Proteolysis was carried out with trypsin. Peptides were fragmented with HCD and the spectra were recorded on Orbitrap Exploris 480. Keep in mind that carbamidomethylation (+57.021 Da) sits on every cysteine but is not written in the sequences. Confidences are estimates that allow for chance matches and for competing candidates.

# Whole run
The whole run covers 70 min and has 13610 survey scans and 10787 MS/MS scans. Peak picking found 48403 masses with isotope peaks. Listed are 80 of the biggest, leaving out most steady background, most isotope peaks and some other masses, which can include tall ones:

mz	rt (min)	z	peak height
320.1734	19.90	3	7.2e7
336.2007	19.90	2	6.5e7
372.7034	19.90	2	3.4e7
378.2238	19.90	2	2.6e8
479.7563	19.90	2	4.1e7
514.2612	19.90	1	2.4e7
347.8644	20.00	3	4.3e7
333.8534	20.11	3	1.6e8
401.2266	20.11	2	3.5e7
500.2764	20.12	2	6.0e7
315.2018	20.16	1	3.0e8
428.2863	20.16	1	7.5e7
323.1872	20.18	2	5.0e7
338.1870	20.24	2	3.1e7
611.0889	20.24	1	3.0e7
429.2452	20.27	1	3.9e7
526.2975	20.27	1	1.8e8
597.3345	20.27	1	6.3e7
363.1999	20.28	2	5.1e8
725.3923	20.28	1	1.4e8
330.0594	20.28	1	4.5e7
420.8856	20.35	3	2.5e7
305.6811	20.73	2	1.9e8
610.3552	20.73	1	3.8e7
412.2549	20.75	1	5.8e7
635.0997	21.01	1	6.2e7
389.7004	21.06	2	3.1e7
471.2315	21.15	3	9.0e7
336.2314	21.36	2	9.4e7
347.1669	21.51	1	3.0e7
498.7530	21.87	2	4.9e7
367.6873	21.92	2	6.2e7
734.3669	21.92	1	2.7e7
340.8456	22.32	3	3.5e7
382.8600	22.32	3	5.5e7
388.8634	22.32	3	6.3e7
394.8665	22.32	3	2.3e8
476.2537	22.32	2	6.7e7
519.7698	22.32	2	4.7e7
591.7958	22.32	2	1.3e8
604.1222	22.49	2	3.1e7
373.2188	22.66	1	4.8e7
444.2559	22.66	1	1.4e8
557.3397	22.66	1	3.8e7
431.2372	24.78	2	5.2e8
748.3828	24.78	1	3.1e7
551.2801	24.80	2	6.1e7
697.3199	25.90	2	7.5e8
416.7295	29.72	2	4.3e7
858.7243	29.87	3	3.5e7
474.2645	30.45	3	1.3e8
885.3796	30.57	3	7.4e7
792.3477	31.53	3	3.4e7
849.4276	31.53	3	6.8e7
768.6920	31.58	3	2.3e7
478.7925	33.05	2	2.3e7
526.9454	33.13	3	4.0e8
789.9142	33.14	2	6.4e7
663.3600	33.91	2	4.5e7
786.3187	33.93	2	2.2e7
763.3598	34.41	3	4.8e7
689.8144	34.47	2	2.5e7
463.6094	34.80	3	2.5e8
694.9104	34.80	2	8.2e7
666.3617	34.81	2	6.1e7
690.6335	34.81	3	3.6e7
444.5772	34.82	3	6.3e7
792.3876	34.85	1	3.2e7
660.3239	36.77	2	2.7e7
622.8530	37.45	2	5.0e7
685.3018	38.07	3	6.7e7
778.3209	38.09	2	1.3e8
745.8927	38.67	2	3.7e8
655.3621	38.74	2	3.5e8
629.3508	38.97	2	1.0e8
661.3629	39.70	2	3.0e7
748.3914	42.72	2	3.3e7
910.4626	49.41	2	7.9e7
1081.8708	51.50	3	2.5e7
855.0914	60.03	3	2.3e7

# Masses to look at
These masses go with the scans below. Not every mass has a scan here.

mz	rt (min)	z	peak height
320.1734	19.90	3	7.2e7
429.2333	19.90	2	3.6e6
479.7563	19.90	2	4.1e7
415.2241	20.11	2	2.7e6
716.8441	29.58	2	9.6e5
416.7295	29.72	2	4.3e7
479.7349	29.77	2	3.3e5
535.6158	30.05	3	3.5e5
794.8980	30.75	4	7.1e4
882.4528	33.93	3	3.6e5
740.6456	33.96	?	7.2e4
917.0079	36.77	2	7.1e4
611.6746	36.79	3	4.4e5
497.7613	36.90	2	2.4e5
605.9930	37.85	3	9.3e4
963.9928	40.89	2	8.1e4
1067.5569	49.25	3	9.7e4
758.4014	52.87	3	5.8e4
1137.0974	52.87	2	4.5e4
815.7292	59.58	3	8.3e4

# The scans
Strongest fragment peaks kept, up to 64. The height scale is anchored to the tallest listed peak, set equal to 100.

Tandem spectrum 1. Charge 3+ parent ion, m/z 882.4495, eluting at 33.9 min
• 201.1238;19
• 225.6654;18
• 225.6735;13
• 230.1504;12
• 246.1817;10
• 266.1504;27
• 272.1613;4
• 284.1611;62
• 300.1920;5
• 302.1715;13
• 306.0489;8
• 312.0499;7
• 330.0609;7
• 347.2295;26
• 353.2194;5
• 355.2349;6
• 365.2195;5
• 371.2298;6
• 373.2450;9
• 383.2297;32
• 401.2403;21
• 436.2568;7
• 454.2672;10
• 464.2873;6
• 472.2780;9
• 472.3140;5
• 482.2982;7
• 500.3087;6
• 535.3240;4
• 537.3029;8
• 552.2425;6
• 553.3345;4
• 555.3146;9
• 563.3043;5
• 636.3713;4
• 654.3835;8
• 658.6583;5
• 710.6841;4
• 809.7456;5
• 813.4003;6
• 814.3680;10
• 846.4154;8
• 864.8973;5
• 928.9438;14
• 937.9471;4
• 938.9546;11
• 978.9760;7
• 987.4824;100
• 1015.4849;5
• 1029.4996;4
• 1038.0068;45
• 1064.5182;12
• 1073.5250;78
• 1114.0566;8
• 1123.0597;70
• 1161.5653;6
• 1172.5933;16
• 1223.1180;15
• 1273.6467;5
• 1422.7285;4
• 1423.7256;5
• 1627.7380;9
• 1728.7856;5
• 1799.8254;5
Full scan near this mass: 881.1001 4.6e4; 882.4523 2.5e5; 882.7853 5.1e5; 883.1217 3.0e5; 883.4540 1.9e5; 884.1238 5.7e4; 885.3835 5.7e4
Fragment ions:
* 246.1817 = y2 +KV
* 347.2295 = y3 +T
* 563.3043 = y5 +TD
* 813.4003 = y7 +SY
* 1422.7285 = y12
* 846.4154 = y15²⁺ +GPD
* 938.9546 = y17²⁺ +GQ
* 987.4824 = y18²⁺ +P
* 1038.0068 = y19²⁺ +T
* 1073.5250 = y20²⁺ +A
* 1123.0597 = y21²⁺ +V
* 1172.5933 = y22²⁺ +V
* 1223.1180 = y23²⁺ +T
* 1273.6467 = y24²⁺ +T
* 201.1238 = b2 +VT
* 302.1715 = b3 +T
* 401.2403 = b4 +V
* 500.3087 = b5 +V
* 978.9760 = y18-NH3²⁺
* 1029.4996 = y19-NH3²⁺
* 1064.5182 = y20-H2O²⁺
* 1114.0566 = y21-H2O²⁺
* 284.1611 = b3-H2O
* 383.2297 = b4-H2O
* 482.2982 = b5-H2O
* 553.3345 = b6-H2O
* 654.3835 = b7-H2O
* 373.2450 = a4
* 472.3140 = a5
* 230.1504 = TK internal
* 272.1613 = VAT internal
* 300.1920 = TVV internal
* 371.2298 = TVVA internal
* 552.2425 = PGQGPD internal
* 1423.7256 = y12 M+1
What it could be:
* VTTVVATPGQGPDRPQEVSYTDTKV	99%

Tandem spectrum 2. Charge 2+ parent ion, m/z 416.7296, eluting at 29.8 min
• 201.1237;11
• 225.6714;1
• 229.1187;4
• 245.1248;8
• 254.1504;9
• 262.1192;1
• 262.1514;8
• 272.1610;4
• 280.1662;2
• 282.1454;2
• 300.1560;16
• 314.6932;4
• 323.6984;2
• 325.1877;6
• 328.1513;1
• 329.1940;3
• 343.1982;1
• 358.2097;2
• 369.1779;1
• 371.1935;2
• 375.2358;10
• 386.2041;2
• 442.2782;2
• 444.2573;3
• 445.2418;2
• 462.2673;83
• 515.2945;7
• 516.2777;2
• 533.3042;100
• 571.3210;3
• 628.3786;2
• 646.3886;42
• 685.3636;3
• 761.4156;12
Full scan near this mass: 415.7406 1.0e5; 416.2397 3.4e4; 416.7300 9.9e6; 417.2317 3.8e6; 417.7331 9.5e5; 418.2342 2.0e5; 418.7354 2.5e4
Fragment ions:
* 262.1514 = y2 +SR
* 375.2358 = y3 +I
* 462.2673 = y4 +S
* 533.3042 = y5 +A
* 646.3886 = y6 +L
* 323.6984 = y6²⁺
* 300.1560 = b3 +DAL
* 371.1935 = b4 +A
* 245.1248 = y2-NH3
* 358.2097 = y3-NH3
* 444.2573 = y4-H2O
* 445.2418 = y4-NH3
* 515.2945 = y5-H2O
* 516.2777 = y5-NH3
* 628.3786 = y6-H2O
* 314.6932 = y6-H2O²⁺
* 282.1454 = b3-H2O
* 272.1610 = a3
* 343.1982 = a4
* 201.1237 = SI internal
What it could be:
* DALASISR	75%

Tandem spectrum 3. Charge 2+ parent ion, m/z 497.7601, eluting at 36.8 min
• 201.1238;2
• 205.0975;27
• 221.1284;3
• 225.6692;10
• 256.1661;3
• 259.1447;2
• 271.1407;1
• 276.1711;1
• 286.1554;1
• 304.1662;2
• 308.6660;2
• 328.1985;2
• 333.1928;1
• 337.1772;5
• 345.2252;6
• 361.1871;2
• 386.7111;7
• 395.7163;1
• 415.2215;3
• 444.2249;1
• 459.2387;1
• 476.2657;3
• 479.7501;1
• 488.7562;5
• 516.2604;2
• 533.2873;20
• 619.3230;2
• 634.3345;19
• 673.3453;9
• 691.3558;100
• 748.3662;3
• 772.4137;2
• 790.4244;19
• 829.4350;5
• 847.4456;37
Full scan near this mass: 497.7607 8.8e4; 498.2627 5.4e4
Fragment ions:
* 345.2252 = y3 +GLR
* 476.2657 = y4 +M
* 533.2873 = y5 +G
* 634.3345 = y6 +T
* 691.3558 = y7 +G
* 790.4244 = y8 +V
* 395.7163 = y8²⁺
* 847.4456 = y9 +G
* 205.0975 = b2 +FG
* 304.1662 = b3 +V
* 361.1871 = b4 +G
* 328.1985 = y3-NH3
* 459.2387 = y4-NH3
* 516.2604 = y5-NH3
* 308.6660 = y6-H2O²⁺
* 673.3453 = y7-H2O
* 337.1772 = y7-H2O²⁺
* 772.4137 = y8-H2O
* 386.7111 = y8-H2O²⁺
* 829.4350 = y9-H2O
* 415.2215 = y9-H2O²⁺
* 286.1554 = b3-H2O
* 444.2249 = b5-H2O
* 276.1711 = a3
* 333.1928 = a4
* 488.7562 = precursor-H2O²⁺
What it could be:
* FGVGTGMGLR	99%

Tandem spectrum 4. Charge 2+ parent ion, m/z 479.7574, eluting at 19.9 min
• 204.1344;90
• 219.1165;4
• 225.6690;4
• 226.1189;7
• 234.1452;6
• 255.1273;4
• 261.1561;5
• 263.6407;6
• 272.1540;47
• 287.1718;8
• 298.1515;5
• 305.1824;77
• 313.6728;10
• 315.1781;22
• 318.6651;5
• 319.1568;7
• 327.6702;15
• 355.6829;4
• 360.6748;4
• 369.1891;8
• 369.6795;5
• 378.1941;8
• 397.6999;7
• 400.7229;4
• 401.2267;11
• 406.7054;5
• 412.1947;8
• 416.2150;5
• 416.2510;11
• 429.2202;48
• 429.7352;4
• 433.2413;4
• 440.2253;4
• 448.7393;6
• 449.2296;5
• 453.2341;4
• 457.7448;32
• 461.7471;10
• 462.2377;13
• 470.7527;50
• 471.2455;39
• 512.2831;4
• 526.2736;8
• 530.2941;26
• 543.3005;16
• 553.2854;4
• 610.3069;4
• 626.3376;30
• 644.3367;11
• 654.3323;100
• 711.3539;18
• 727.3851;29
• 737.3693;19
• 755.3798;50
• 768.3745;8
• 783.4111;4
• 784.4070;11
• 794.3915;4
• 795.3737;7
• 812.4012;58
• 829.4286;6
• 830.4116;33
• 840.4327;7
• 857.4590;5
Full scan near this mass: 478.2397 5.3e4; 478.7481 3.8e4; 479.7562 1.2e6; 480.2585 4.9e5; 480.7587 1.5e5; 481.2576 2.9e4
Fragment ions:
* 204.1344 = y2 +GK
* 305.1824 = y3 +T
* 433.2413 = y4 +Q
* 530.2941 = y5 +P
* 644.3367 = y6 +N
* 400.7229 = y7²⁺ +R
* 857.4590 = y8 +G
* 315.1781 = b3 +TGR
* 429.2202 = b4 +N
* 526.2736 = b5 +P
* 263.6407 = b5²⁺
* 654.3323 = b6 +Q
* 327.6702 = b6²⁺
* 755.3798 = b7 +T
* 378.1941 = b7²⁺
* 812.4012 = b8 +G
* 406.7054 = b8²⁺
* 287.1718 = y3-H2O
* 416.2150 = y4-NH3
* 512.2831 = y5-H2O
* 783.4111 = y7-NH3
* 840.4327 = y8-NH3
* 298.1515 = b3-NH3
* 412.1947 = b4-NH3
* 255.1273 = b5-NH3²⁺
* 318.6651 = b6-H2O²⁺
* 319.1568 = b6-NH3²⁺
* 737.3693 = b7-H2O
* 369.1891 = b7-H2O²⁺
* 369.6795 = b7-NH3²⁺
* 794.3915 = b8-H2O
* 795.3737 = b8-NH3
* 397.6999 = b8-H2O²⁺
* 401.2267 = a4
* 626.3376 = a6
* 727.3851 = a7
* 784.4070 = a8
* 470.7527 = precursor-H2O²⁺
* 471.2455 = precursor-NH3²⁺
* 226.1189 = PQ internal
What it could be:
* TGRNPQTGK	99%

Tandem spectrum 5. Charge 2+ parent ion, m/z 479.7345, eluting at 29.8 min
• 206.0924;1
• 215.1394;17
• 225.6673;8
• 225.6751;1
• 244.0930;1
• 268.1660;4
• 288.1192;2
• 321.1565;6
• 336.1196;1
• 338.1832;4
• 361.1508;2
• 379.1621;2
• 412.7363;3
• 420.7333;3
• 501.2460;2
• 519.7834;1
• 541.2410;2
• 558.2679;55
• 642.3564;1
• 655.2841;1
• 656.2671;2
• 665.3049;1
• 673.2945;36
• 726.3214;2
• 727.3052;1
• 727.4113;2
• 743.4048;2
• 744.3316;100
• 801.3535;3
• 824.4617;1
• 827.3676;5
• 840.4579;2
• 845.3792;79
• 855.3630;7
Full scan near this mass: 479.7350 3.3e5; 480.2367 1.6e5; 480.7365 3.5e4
Fragment ions:
* 338.1832 = y2 +YR
* 501.2460 = y3 +Y
* 558.2679 = y4 +G
* 673.2945 = y5 +D
* 744.3316 = y6 +A
* 845.3792 = y7 +T
* 215.1394 = b2 +IT
* 321.1565 = y2-NH3
* 541.2410 = y4-NH3
* 655.2841 = y5-H2O
* 656.2671 = y5-NH3
* 726.3214 = y6-H2O
* 727.3052 = y6-NH3
* 827.3676 = y7-H2O
* 268.1660 = b3-H2O
* 244.0930 = ADG internal
* 288.1192 = TAD internal
* 336.1196 = DGY internal
What it could be:
* ITADGYYR	99%

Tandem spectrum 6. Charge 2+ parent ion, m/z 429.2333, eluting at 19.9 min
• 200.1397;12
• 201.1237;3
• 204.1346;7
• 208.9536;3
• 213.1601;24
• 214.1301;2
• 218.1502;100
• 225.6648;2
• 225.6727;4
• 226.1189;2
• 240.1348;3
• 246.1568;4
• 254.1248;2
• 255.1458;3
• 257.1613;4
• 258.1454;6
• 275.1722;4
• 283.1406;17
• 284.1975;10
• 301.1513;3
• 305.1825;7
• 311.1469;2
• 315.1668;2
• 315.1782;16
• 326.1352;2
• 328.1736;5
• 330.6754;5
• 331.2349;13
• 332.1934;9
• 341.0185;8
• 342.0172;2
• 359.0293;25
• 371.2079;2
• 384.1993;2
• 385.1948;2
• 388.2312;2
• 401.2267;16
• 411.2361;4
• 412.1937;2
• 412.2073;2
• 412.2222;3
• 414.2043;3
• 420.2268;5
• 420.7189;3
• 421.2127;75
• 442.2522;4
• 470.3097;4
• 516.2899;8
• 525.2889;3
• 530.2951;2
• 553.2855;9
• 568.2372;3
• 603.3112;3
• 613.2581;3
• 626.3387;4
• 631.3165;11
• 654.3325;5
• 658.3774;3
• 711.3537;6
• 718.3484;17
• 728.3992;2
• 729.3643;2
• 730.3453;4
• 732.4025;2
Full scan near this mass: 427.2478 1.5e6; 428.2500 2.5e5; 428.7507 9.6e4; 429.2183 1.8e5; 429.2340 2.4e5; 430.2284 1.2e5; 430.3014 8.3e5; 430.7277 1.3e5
Against scan 4, the neutral mass is about 101.05 Da lighter. The two peak together, so the shorter may have broken off the longer in the ion source. Recurring here: that scan's y2, y3 and y5. Shifted by that mass: that scan's b3 to 214.1301 (b2 here), b4 to 328.1736 (b3 here), b6 to 553.2855 (b5 here), b7 to 654.3325 (b6 here), b8 to 711.3537 (b7 here).
Fragment ions:
* 204.1346 = y2 +GK
* 305.1825 = y3 +T
* 530.2951 = y5 +PQ
* 214.1301 = b2 +GR
* 328.1736 = b3 +N
* 553.2855 = b5 +PQ
* 654.3325 = b6 +T
* 711.3537 = b7 +G
* 311.1469 = b3-NH3
* 525.2889 = a5
* 626.3387 = a6
* 420.2268 = precursor-H2O²⁺
* 420.7189 = precursor-NH3²⁺
What it could be:
* GRNPQTGK	50%

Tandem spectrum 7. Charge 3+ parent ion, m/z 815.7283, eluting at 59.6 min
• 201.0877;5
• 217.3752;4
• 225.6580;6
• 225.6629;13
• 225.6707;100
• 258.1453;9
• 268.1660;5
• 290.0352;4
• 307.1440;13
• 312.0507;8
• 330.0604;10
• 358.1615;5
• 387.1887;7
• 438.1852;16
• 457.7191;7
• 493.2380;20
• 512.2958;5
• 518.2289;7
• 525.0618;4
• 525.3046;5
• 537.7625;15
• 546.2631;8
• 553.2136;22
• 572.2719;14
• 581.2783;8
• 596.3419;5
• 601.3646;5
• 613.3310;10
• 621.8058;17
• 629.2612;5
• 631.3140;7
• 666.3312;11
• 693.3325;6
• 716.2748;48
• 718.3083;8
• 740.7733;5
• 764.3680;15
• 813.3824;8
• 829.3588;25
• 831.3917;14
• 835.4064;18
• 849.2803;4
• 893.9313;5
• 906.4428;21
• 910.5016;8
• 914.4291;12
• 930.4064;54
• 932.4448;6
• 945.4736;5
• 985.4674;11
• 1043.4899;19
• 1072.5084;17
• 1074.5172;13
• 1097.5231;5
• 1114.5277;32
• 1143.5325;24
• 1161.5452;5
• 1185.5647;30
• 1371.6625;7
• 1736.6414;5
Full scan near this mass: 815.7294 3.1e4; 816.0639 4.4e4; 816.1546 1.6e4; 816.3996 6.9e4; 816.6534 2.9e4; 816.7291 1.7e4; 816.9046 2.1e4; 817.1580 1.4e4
Fragment ions:
* 307.1440 = y2 +CK
* 438.1852 = y3 +M
* 553.2136 = y4 +D
* 716.2748 = y5 +Y
* 829.3588 = y6 +I
* 930.4064 = y7 +T
* 1043.4899 = y8 +L
* 1114.5277 = y9 +A
* 1185.5647 = y10 +A
* 1371.6625 = y12 +SV
* 258.1453 = b3 +TGV
* 387.1887 = b4 +E
* 518.2289 = b5 +M
* 718.3083 = b7 +EA
* 831.3917 = b8 +L
* 932.4448 = b9 +T
* 1074.5172 = b11 +AA
* 1161.5452 = b12 +S
* 629.2612 = b6-H2O
* 813.3824 = b8-H2O
* 914.4291 = b9-H2O
* 985.4674 = b10-H2O
* 1143.5325 = b12-H2O
* 201.0877 = EA internal
What it could be:
* TGVEMEALTAASVAALTIYDMCK	99%
Another precursor seems to contribute: RVEIDPSLLEDDKEM(+15.99)LEDLVAAAFNDAAR/4 at m/z 816.15, with y5 546.2631, b5 613.3310, y6 693.3325, y7 764.3680, y8 835.4064, y9 906.4428, b8 910.5016

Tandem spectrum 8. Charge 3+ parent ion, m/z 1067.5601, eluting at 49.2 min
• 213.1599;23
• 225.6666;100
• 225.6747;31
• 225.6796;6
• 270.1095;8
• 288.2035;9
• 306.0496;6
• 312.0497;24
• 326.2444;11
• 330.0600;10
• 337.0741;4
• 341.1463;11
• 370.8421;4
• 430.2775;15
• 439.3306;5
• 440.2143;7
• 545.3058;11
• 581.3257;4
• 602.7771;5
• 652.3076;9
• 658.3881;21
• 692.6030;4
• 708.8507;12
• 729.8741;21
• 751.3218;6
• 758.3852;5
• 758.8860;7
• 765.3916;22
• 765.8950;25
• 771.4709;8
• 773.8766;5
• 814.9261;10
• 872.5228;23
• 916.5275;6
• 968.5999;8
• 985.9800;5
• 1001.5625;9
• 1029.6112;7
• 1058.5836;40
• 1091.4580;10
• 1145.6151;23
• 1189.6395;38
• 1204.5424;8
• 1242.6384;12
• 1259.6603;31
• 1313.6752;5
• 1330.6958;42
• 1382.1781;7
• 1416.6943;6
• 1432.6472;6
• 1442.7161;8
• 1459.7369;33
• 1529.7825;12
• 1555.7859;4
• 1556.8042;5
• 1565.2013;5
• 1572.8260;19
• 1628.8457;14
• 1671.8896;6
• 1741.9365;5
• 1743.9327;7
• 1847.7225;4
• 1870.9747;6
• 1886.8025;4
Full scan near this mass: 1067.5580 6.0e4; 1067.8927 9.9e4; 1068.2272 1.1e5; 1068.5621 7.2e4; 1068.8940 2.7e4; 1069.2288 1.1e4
Fragment ions:
* 288.2035 = y2 +LR
* 430.2775 = y4 +AA
* 545.3058 = y5 +D
* 658.3881 = y6 +L
* 771.4709 = y7 +I
* 872.5228 = y8 +T
* 1001.5625 = y9 +E
* 1058.5836 = y10 +G
* 1145.6151 = y11 +S
* 1259.6603 = y12 +N
* 1330.6958 = y13 +A
* 1459.7369 = y14 +E
* 1572.8260 = y15 +L
* 1671.8896 = y16 +V
* 213.1599 = b2 +IV
* 326.2444 = b3 +I
* 439.3306 = b4 +L
* 916.5275 = b8
* 1029.6112 = b9 +L
* 1189.6395 = b10 +C
* 729.8741 = b13²⁺ +PDG
* 1529.7825 = b14 +A
* 765.3916 = b14²⁺
* 1628.8457 = b15 +V
* 814.9261 = b15²⁺
* 1741.9365 = b16 +L
* 1870.9747 = b17 +E
* 1242.6384 = y12-NH3
* 1313.6752 = y13-NH3
* 1442.7161 = y14-NH3
* 1555.7859 = y15-NH3
* 270.1095 = PDG internal
* 341.1463 = PDGA internal
* 440.2143 = PDGAV internal
* 751.3218 = PHQDLC internal
* 765.8950 = b14²⁺ M+1
What it could be:
* IVILPHQDLCPDGAVLEANSGETILDAALR	99%

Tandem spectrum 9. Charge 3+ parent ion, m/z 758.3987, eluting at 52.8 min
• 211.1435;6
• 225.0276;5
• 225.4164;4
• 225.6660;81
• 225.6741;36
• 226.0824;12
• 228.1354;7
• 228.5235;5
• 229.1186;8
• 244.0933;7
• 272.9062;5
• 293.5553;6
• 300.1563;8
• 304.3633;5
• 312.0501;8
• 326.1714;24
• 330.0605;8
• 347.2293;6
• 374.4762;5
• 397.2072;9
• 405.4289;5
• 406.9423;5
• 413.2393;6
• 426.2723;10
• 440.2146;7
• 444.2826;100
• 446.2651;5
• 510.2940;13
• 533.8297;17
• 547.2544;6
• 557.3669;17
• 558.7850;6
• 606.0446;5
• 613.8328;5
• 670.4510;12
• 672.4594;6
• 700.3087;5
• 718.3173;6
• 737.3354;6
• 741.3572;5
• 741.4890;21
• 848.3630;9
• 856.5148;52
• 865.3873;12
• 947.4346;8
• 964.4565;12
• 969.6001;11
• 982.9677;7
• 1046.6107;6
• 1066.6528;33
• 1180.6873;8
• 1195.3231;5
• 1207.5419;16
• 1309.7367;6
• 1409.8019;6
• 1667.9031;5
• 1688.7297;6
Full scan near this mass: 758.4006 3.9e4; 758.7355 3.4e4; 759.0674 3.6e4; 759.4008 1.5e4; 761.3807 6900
Fragment ions:
* 347.2293 = y3 +SLK
* 444.2826 = y4 +P
* 557.3669 = y5 +I
* 670.4510 = y6 +L
* 741.4890 = y7 +A
* 856.5148 = y8 +D
* 969.6001 = y9 +L
* 1066.6528 = y10 +P
* 533.8297 = y10²⁺
* 1180.6873 = y11 +N
* 1309.7367 = y12 +E
* 228.1354 = b2 +IN
* 718.3173 = b6
* 865.3873 = b7 +F
* 964.4565 = b8 +V
* 1207.5419 = b10 +EN
* 426.2723 = y4-H2O
* 440.2146 = b4-NH3
* 700.3087 = b6-H2O
* 848.3630 = b7-NH3
* 947.4346 = b8-NH3
* 211.1435 = PL internal
* 226.0824 = EN-H2O internal
* 229.1186 = VE internal
* 244.0933 = EN internal
* 300.1563 = LDA internal
* 326.1714 = PLD internal
* 397.2072 = PLDA internal
* 413.2393 = LDAL internal
* 510.2940 = PLDAL internal
What it could be:
* INTQCTFVENPLDALIPSLK	99%

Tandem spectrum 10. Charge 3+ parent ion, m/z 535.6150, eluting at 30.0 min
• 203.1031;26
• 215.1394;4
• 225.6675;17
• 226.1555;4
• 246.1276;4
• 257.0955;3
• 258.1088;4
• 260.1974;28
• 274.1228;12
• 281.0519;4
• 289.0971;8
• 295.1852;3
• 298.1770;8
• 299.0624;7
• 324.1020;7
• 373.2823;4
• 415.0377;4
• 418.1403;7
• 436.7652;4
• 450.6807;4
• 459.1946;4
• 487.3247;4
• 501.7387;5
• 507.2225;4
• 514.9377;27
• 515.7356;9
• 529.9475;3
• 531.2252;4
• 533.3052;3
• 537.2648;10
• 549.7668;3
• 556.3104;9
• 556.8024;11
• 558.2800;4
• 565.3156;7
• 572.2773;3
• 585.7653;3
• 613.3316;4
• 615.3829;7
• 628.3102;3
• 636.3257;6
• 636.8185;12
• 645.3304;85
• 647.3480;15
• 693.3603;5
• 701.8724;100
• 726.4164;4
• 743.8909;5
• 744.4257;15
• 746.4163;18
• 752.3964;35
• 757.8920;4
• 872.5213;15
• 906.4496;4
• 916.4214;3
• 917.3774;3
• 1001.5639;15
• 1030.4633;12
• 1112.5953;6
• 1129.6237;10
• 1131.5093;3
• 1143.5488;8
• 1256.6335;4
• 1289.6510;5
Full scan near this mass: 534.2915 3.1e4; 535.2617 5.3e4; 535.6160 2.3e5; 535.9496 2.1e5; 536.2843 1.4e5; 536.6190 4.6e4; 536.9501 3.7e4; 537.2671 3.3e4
Fragment ions:
* 260.1974 = y2 +LK
* 373.2823 = y3 +I
* 487.3247 = y4 +N
* 615.3829 = y5 +Q
* 744.4257 = y6 +E
* 872.5213 = y7 +K
* 436.7652 = y7²⁺
* 1001.5639 = y8 +E
* 1129.6237 = y9 +Q
* 565.3156 = y9²⁺
* 1289.6510 = y10 +C
* 645.3304 = y10²⁺
* 701.8724 = y11²⁺ +L
* 752.3964 = y12²⁺ +T
* 203.1031 = b2 +TT
* 726.4164 = y6-H2O
* 1112.5953 = y9-NH3
* 556.3104 = y9-H2O²⁺
* 556.8024 = y9-NH3²⁺
* 636.3257 = y10-H2O²⁺
* 636.8185 = y10-NH3²⁺
* 693.3603 = y11-NH3²⁺
* 298.1770 = b3-H2O
* 215.1394 = TL internal
* 246.1276 = LC-CO internal
* 258.1088 = QE internal
* 274.1228 = LC internal
* 289.0971 = CQ internal
* 418.1403 = CQE internal
* 531.2252 = LCQE internal
What it could be:
* TTLCQEKEQNILK	99%

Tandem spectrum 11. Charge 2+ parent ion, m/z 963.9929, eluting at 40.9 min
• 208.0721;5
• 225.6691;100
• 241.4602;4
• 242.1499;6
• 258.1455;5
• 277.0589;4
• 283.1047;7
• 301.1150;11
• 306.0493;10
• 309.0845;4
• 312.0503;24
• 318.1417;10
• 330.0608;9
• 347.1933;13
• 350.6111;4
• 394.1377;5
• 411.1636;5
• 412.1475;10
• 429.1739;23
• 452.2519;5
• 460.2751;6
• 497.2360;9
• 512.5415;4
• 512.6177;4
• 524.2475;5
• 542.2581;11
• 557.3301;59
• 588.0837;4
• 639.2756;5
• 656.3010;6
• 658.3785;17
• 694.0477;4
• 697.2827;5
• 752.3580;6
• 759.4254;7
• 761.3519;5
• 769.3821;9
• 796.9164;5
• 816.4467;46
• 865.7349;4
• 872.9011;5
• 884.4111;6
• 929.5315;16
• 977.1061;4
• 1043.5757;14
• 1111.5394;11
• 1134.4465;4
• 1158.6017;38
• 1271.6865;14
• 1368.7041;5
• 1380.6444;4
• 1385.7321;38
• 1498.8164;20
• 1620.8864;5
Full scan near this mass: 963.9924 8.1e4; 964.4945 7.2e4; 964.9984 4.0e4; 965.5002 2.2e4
Fragment ions:
* 347.1933 = y3 +AEK
* 460.2751 = y4 +L
* 557.3301 = y5 +P
* 658.3785 = y6 +T
* 759.4254 = y7 +T
* 816.4467 = y8 +G
* 929.5315 = y9 +I
* 1043.5757 = y10 +N
* 1158.6017 = y11 +D
* 1271.6865 = y12 +L
* 1385.7321 = y13 +N
* 1498.8164 = y14 +L
* 301.1150 = b3 +DGQ
* 429.1739 = b4 +Q
* 542.2581 = b5 +L
* 656.3010 = b6 +N
* 769.3821 = b7 +L
* 884.4111 = b8 +D
* 1111.5394 = b10 +NI
* 258.1455 = y2-H2O
* 1368.7041 = y13-NH3
* 283.1047 = b3-H2O
* 411.1636 = b4-H2O
* 412.1475 = b4-NH3
* 524.2475 = b5-H2O
* 639.2756 = b6-NH3
* 752.3580 = b7-NH3
* 242.1499 = QL internal
What it could be:
* DGQQLNLDNIGTTPLAEK	99%

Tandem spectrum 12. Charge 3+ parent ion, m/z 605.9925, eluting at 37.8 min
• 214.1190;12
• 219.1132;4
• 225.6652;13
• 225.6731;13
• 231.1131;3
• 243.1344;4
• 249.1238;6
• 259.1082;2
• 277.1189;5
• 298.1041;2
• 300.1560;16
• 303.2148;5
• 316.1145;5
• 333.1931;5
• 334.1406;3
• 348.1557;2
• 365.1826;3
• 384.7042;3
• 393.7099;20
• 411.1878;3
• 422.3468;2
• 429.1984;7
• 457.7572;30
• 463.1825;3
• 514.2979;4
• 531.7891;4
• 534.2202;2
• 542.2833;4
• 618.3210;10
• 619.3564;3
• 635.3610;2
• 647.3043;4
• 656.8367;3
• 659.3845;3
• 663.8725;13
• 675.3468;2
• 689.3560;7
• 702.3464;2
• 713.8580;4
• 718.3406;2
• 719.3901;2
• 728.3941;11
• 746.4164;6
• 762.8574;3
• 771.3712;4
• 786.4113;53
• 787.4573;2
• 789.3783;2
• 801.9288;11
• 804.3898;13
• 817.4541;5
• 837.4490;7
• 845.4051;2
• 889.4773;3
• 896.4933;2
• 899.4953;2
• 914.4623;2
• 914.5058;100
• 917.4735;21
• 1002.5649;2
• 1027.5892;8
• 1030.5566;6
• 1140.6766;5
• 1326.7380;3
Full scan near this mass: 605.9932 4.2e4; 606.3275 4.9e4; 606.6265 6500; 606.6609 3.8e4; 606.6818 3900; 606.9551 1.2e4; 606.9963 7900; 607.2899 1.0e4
Fragment ions: none made
What it could be: unidentified

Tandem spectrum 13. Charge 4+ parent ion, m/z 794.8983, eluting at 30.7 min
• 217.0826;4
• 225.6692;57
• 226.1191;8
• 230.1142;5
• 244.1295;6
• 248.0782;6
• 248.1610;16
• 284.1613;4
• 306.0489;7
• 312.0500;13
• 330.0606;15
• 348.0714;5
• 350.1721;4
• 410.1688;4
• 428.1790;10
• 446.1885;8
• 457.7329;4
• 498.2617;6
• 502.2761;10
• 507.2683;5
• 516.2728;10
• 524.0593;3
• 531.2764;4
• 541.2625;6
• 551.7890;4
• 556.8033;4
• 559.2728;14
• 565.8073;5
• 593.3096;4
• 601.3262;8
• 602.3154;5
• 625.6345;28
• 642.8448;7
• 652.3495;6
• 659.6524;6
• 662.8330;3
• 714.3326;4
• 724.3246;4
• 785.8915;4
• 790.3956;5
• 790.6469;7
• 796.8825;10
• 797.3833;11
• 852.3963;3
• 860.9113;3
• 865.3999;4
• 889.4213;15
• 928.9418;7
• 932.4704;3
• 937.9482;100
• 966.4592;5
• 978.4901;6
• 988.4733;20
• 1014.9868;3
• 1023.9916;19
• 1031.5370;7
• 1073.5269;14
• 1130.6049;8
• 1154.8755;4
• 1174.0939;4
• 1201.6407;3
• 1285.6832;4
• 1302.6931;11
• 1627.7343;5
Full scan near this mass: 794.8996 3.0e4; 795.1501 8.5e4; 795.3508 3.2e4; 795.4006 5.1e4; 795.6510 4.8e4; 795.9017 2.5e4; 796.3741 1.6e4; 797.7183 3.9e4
Fragment ions:
* 248.1610 = y2 +TK
* 714.3326 = y6
* 796.8825 = y14²⁺
* 860.9113 = y15²⁺ +Q
* 889.4213 = y16²⁺ +G
* 937.9482 = y17²⁺ +P
* 625.6345 = y17³⁺
* 988.4733 = y18²⁺ +T
* 1023.9916 = y19²⁺ +A
* 1073.5269 = y20²⁺ +V
* 978.4901 = y28³⁺
* 244.1295 = b2 +DK
* 932.4704 = b9
* 1031.5370 = b10 +V
* 516.2728 = b10²⁺
* 1130.6049 = b11 +V
* 565.8073 = b11²⁺
* 1201.6407 = b12 +A
* 601.3262 = b12²⁺
* 1302.6931 = b13 +T
* 852.3963 = y15-NH3²⁺
* 928.9418 = y17-H2O²⁺
* 1014.9868 = y19-H2O²⁺
* 226.1191 = b2-H2O
* 457.7329 = b9-H2O²⁺
* 507.2683 = b10-H2O²⁺
* 556.8033 = b11-H2O²⁺
* 642.8448 = b13-H2O²⁺
* 790.3956 = precursor-H2O⁴⁺
* 790.6469 = precursor-NH3⁴⁺
* 217.0826 = TD internal
* 350.1721 = VSY internal
* 541.2625 = PQEVS internal
* 797.3833 = y14²⁺ M+1
What it could be:
* DKDGSKVTTVVATPGQGPDRPQEVSYTDTK	90%

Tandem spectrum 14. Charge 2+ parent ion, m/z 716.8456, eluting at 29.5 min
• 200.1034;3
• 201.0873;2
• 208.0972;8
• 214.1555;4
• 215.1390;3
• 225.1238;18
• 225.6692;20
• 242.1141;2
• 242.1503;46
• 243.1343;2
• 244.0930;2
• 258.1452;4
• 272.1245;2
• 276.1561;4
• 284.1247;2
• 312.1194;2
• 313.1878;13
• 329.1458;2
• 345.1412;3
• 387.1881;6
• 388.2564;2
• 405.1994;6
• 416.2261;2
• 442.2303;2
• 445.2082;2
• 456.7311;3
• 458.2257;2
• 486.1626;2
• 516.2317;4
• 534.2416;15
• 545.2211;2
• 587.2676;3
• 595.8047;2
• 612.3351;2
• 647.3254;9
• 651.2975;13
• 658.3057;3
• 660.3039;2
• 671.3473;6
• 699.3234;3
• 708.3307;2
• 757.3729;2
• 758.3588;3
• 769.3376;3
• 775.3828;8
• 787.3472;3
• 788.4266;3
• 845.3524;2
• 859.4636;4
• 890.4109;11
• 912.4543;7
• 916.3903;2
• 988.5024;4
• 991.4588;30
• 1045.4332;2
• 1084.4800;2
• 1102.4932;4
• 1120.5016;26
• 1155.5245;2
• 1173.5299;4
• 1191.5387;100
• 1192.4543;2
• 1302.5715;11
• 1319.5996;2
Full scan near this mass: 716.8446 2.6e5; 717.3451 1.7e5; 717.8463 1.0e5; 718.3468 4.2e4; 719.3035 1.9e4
Fragment ions:
* 276.1561 = y2 +EK
* 405.1994 = y3 +E
* 534.2416 = y4 +E
* 647.3254 = y5 +L
* 775.3828 = y6 +Q
* 890.4109 = y7 +D
* 991.4588 = y8 +T
* 1120.5016 = y9 +E
* 1191.5387 = y10 +A
* 1319.5996 = y11 +Q
* 660.3039 = y11²⁺
* 242.1503 = b2 +LQ
* 313.1878 = b3 +A
* 442.2303 = b4 +E
* 658.3057 = b6 +TD
* 258.1452 = y2-H2O
* 387.1881 = y3-H2O
* 516.2317 = y4-H2O
* 757.3729 = y6-H2O
* 758.3588 = y6-NH3
* 1102.4932 = y9-H2O
* 1173.5299 = y10-H2O
* 587.2676 = y10-H2O²⁺
* 1302.5715 = y11-NH3
* 651.2975 = y11-H2O²⁺
* 225.1238 = b2-NH3
* 769.3376 = b7-NH3
* 214.1555 = a2
* 708.3307 = precursor-NH3²⁺
* 200.1034 = QA internal
* 201.0873 = AE internal
* 215.1390 = LE-CO internal
* 243.1343 = LE internal
* 244.0930 = DQ internal
* 329.1458 = QAE internal
* 345.1412 = TDQ internal
* 458.2257 = TDQL internal
What it could be:
* LQAETDQLEEEK	99%

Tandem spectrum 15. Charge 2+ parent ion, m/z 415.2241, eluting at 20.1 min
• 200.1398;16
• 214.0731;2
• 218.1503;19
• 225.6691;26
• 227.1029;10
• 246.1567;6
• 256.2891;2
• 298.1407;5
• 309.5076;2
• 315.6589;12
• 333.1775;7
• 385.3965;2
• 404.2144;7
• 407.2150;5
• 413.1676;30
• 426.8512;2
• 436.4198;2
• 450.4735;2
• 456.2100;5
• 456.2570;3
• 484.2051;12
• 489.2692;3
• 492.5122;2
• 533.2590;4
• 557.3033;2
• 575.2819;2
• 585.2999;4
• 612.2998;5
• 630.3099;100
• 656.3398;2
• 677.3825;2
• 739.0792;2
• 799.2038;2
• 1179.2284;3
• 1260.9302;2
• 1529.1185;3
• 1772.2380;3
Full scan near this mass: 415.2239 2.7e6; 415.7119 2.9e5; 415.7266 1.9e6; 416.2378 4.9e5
Fragment ions:
* 218.1503 = y2 +AK
* 333.1775 = y3 +D
* 404.2144 = y4 +A
* 533.2590 = y5 +E
* 630.3099 = y6 +P
* 315.6589 = y6²⁺
* 200.1398 = b2 +AK
* 612.2998 = b6
* 298.1407 = b6-NH3²⁺
* 227.1029 = PE internal
* 413.1676 = PEAD internal
* 484.2051 = PEADA internal
What it could be:
* AKPEADAK	99%

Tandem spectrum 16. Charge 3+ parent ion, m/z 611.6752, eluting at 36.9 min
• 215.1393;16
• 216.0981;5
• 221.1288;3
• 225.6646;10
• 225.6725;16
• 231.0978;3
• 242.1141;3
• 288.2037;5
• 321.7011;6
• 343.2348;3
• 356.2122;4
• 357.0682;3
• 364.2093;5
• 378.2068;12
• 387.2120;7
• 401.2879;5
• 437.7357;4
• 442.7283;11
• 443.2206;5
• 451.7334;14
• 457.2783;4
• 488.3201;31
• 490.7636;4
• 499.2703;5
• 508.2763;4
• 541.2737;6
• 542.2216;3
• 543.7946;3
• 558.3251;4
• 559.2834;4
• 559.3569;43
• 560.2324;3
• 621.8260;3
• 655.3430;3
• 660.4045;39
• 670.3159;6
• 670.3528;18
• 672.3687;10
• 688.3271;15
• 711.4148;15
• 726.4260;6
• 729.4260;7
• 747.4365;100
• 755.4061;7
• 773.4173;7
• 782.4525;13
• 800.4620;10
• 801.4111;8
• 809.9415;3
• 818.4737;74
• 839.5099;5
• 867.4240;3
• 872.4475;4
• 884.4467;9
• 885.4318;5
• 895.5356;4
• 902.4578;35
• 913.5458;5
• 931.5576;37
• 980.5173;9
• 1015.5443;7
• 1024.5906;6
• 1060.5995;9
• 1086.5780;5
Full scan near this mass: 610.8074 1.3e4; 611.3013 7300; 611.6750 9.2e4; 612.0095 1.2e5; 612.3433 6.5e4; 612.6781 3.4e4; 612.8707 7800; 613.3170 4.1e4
Fragment ions:
* 288.2037 = y2 +LR
* 401.2879 = y3 +L
* 488.3201 = y4 +S
* 559.3569 = y5 +A
* 660.4045 = y6 +T
* 747.4365 = y7 +S
* 818.4737 = y8 +A
* 931.5576 = y9 +L
* 1060.5995 = y10 +E
* 809.9415 = y15²⁺
* 215.1393 = b2 +TL
* 343.2348 = b3 +K
* 558.3251 = b5 +SQ
* 672.3687 = b6 +N
* 773.4173 = b7 +T
* 387.2120 = b7²⁺
* 902.4578 = b8 +E
* 451.7334 = b8²⁺
* 1015.5443 = b9 +L
* 508.2763 = b9²⁺
* 1086.5780 = b10 +A
* 543.7946 = b10²⁺
* 321.7011 = y6-H2O²⁺
* 729.4260 = y7-H2O
* 800.4620 = y8-H2O
* 913.5458 = y9-H2O
* 457.2783 = y9-H2O²⁺
* 655.3430 = b6-NH3
* 755.4061 = b7-H2O
* 378.2068 = b7-H2O²⁺
* 884.4467 = b8-H2O
* 885.4318 = b8-NH3
* 442.7283 = b8-H2O²⁺
* 443.2206 = b8-NH3²⁺
* 499.2703 = b9-H2O²⁺
* 216.0981 = SQ internal
* 231.0978 = TE internal
What it could be:
* TLKSQNTELASTASLLR	99%

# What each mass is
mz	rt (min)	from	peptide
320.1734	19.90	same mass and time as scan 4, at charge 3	TGRNPQTGK
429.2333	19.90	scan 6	GRNPQTGK (uncertain)
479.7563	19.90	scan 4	TGRNPQTGK
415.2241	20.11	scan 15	AKPEADAK
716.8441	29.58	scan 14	LQAETDQLEEEK
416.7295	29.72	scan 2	DALASISR (uncertain)
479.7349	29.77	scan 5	ITADGYYR
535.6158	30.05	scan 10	TTLCQEKEQNILK
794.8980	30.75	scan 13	DKDGSKVTTVVATPGQGPDRPQEVSYTDTK
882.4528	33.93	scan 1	VTTVVATPGQGPDRPQEVSYTDTKV
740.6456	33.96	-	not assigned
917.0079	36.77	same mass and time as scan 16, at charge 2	TLKSQNTELASTASLLR
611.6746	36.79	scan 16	TLKSQNTELASTASLLR
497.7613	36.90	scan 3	FGVGTGMGLR
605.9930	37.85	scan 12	not assigned
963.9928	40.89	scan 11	DGQQLNLDNIGTTPLAEK
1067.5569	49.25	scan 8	IVILPHQDLCPDGAVLEANSGETILDAALR
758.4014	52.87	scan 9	INTQCTFVENPLDALIPSLK
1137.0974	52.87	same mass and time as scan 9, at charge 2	INTQCTFVENPLDALIPSLK
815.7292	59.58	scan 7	TGVEMEALTAASVAALTIYDMCK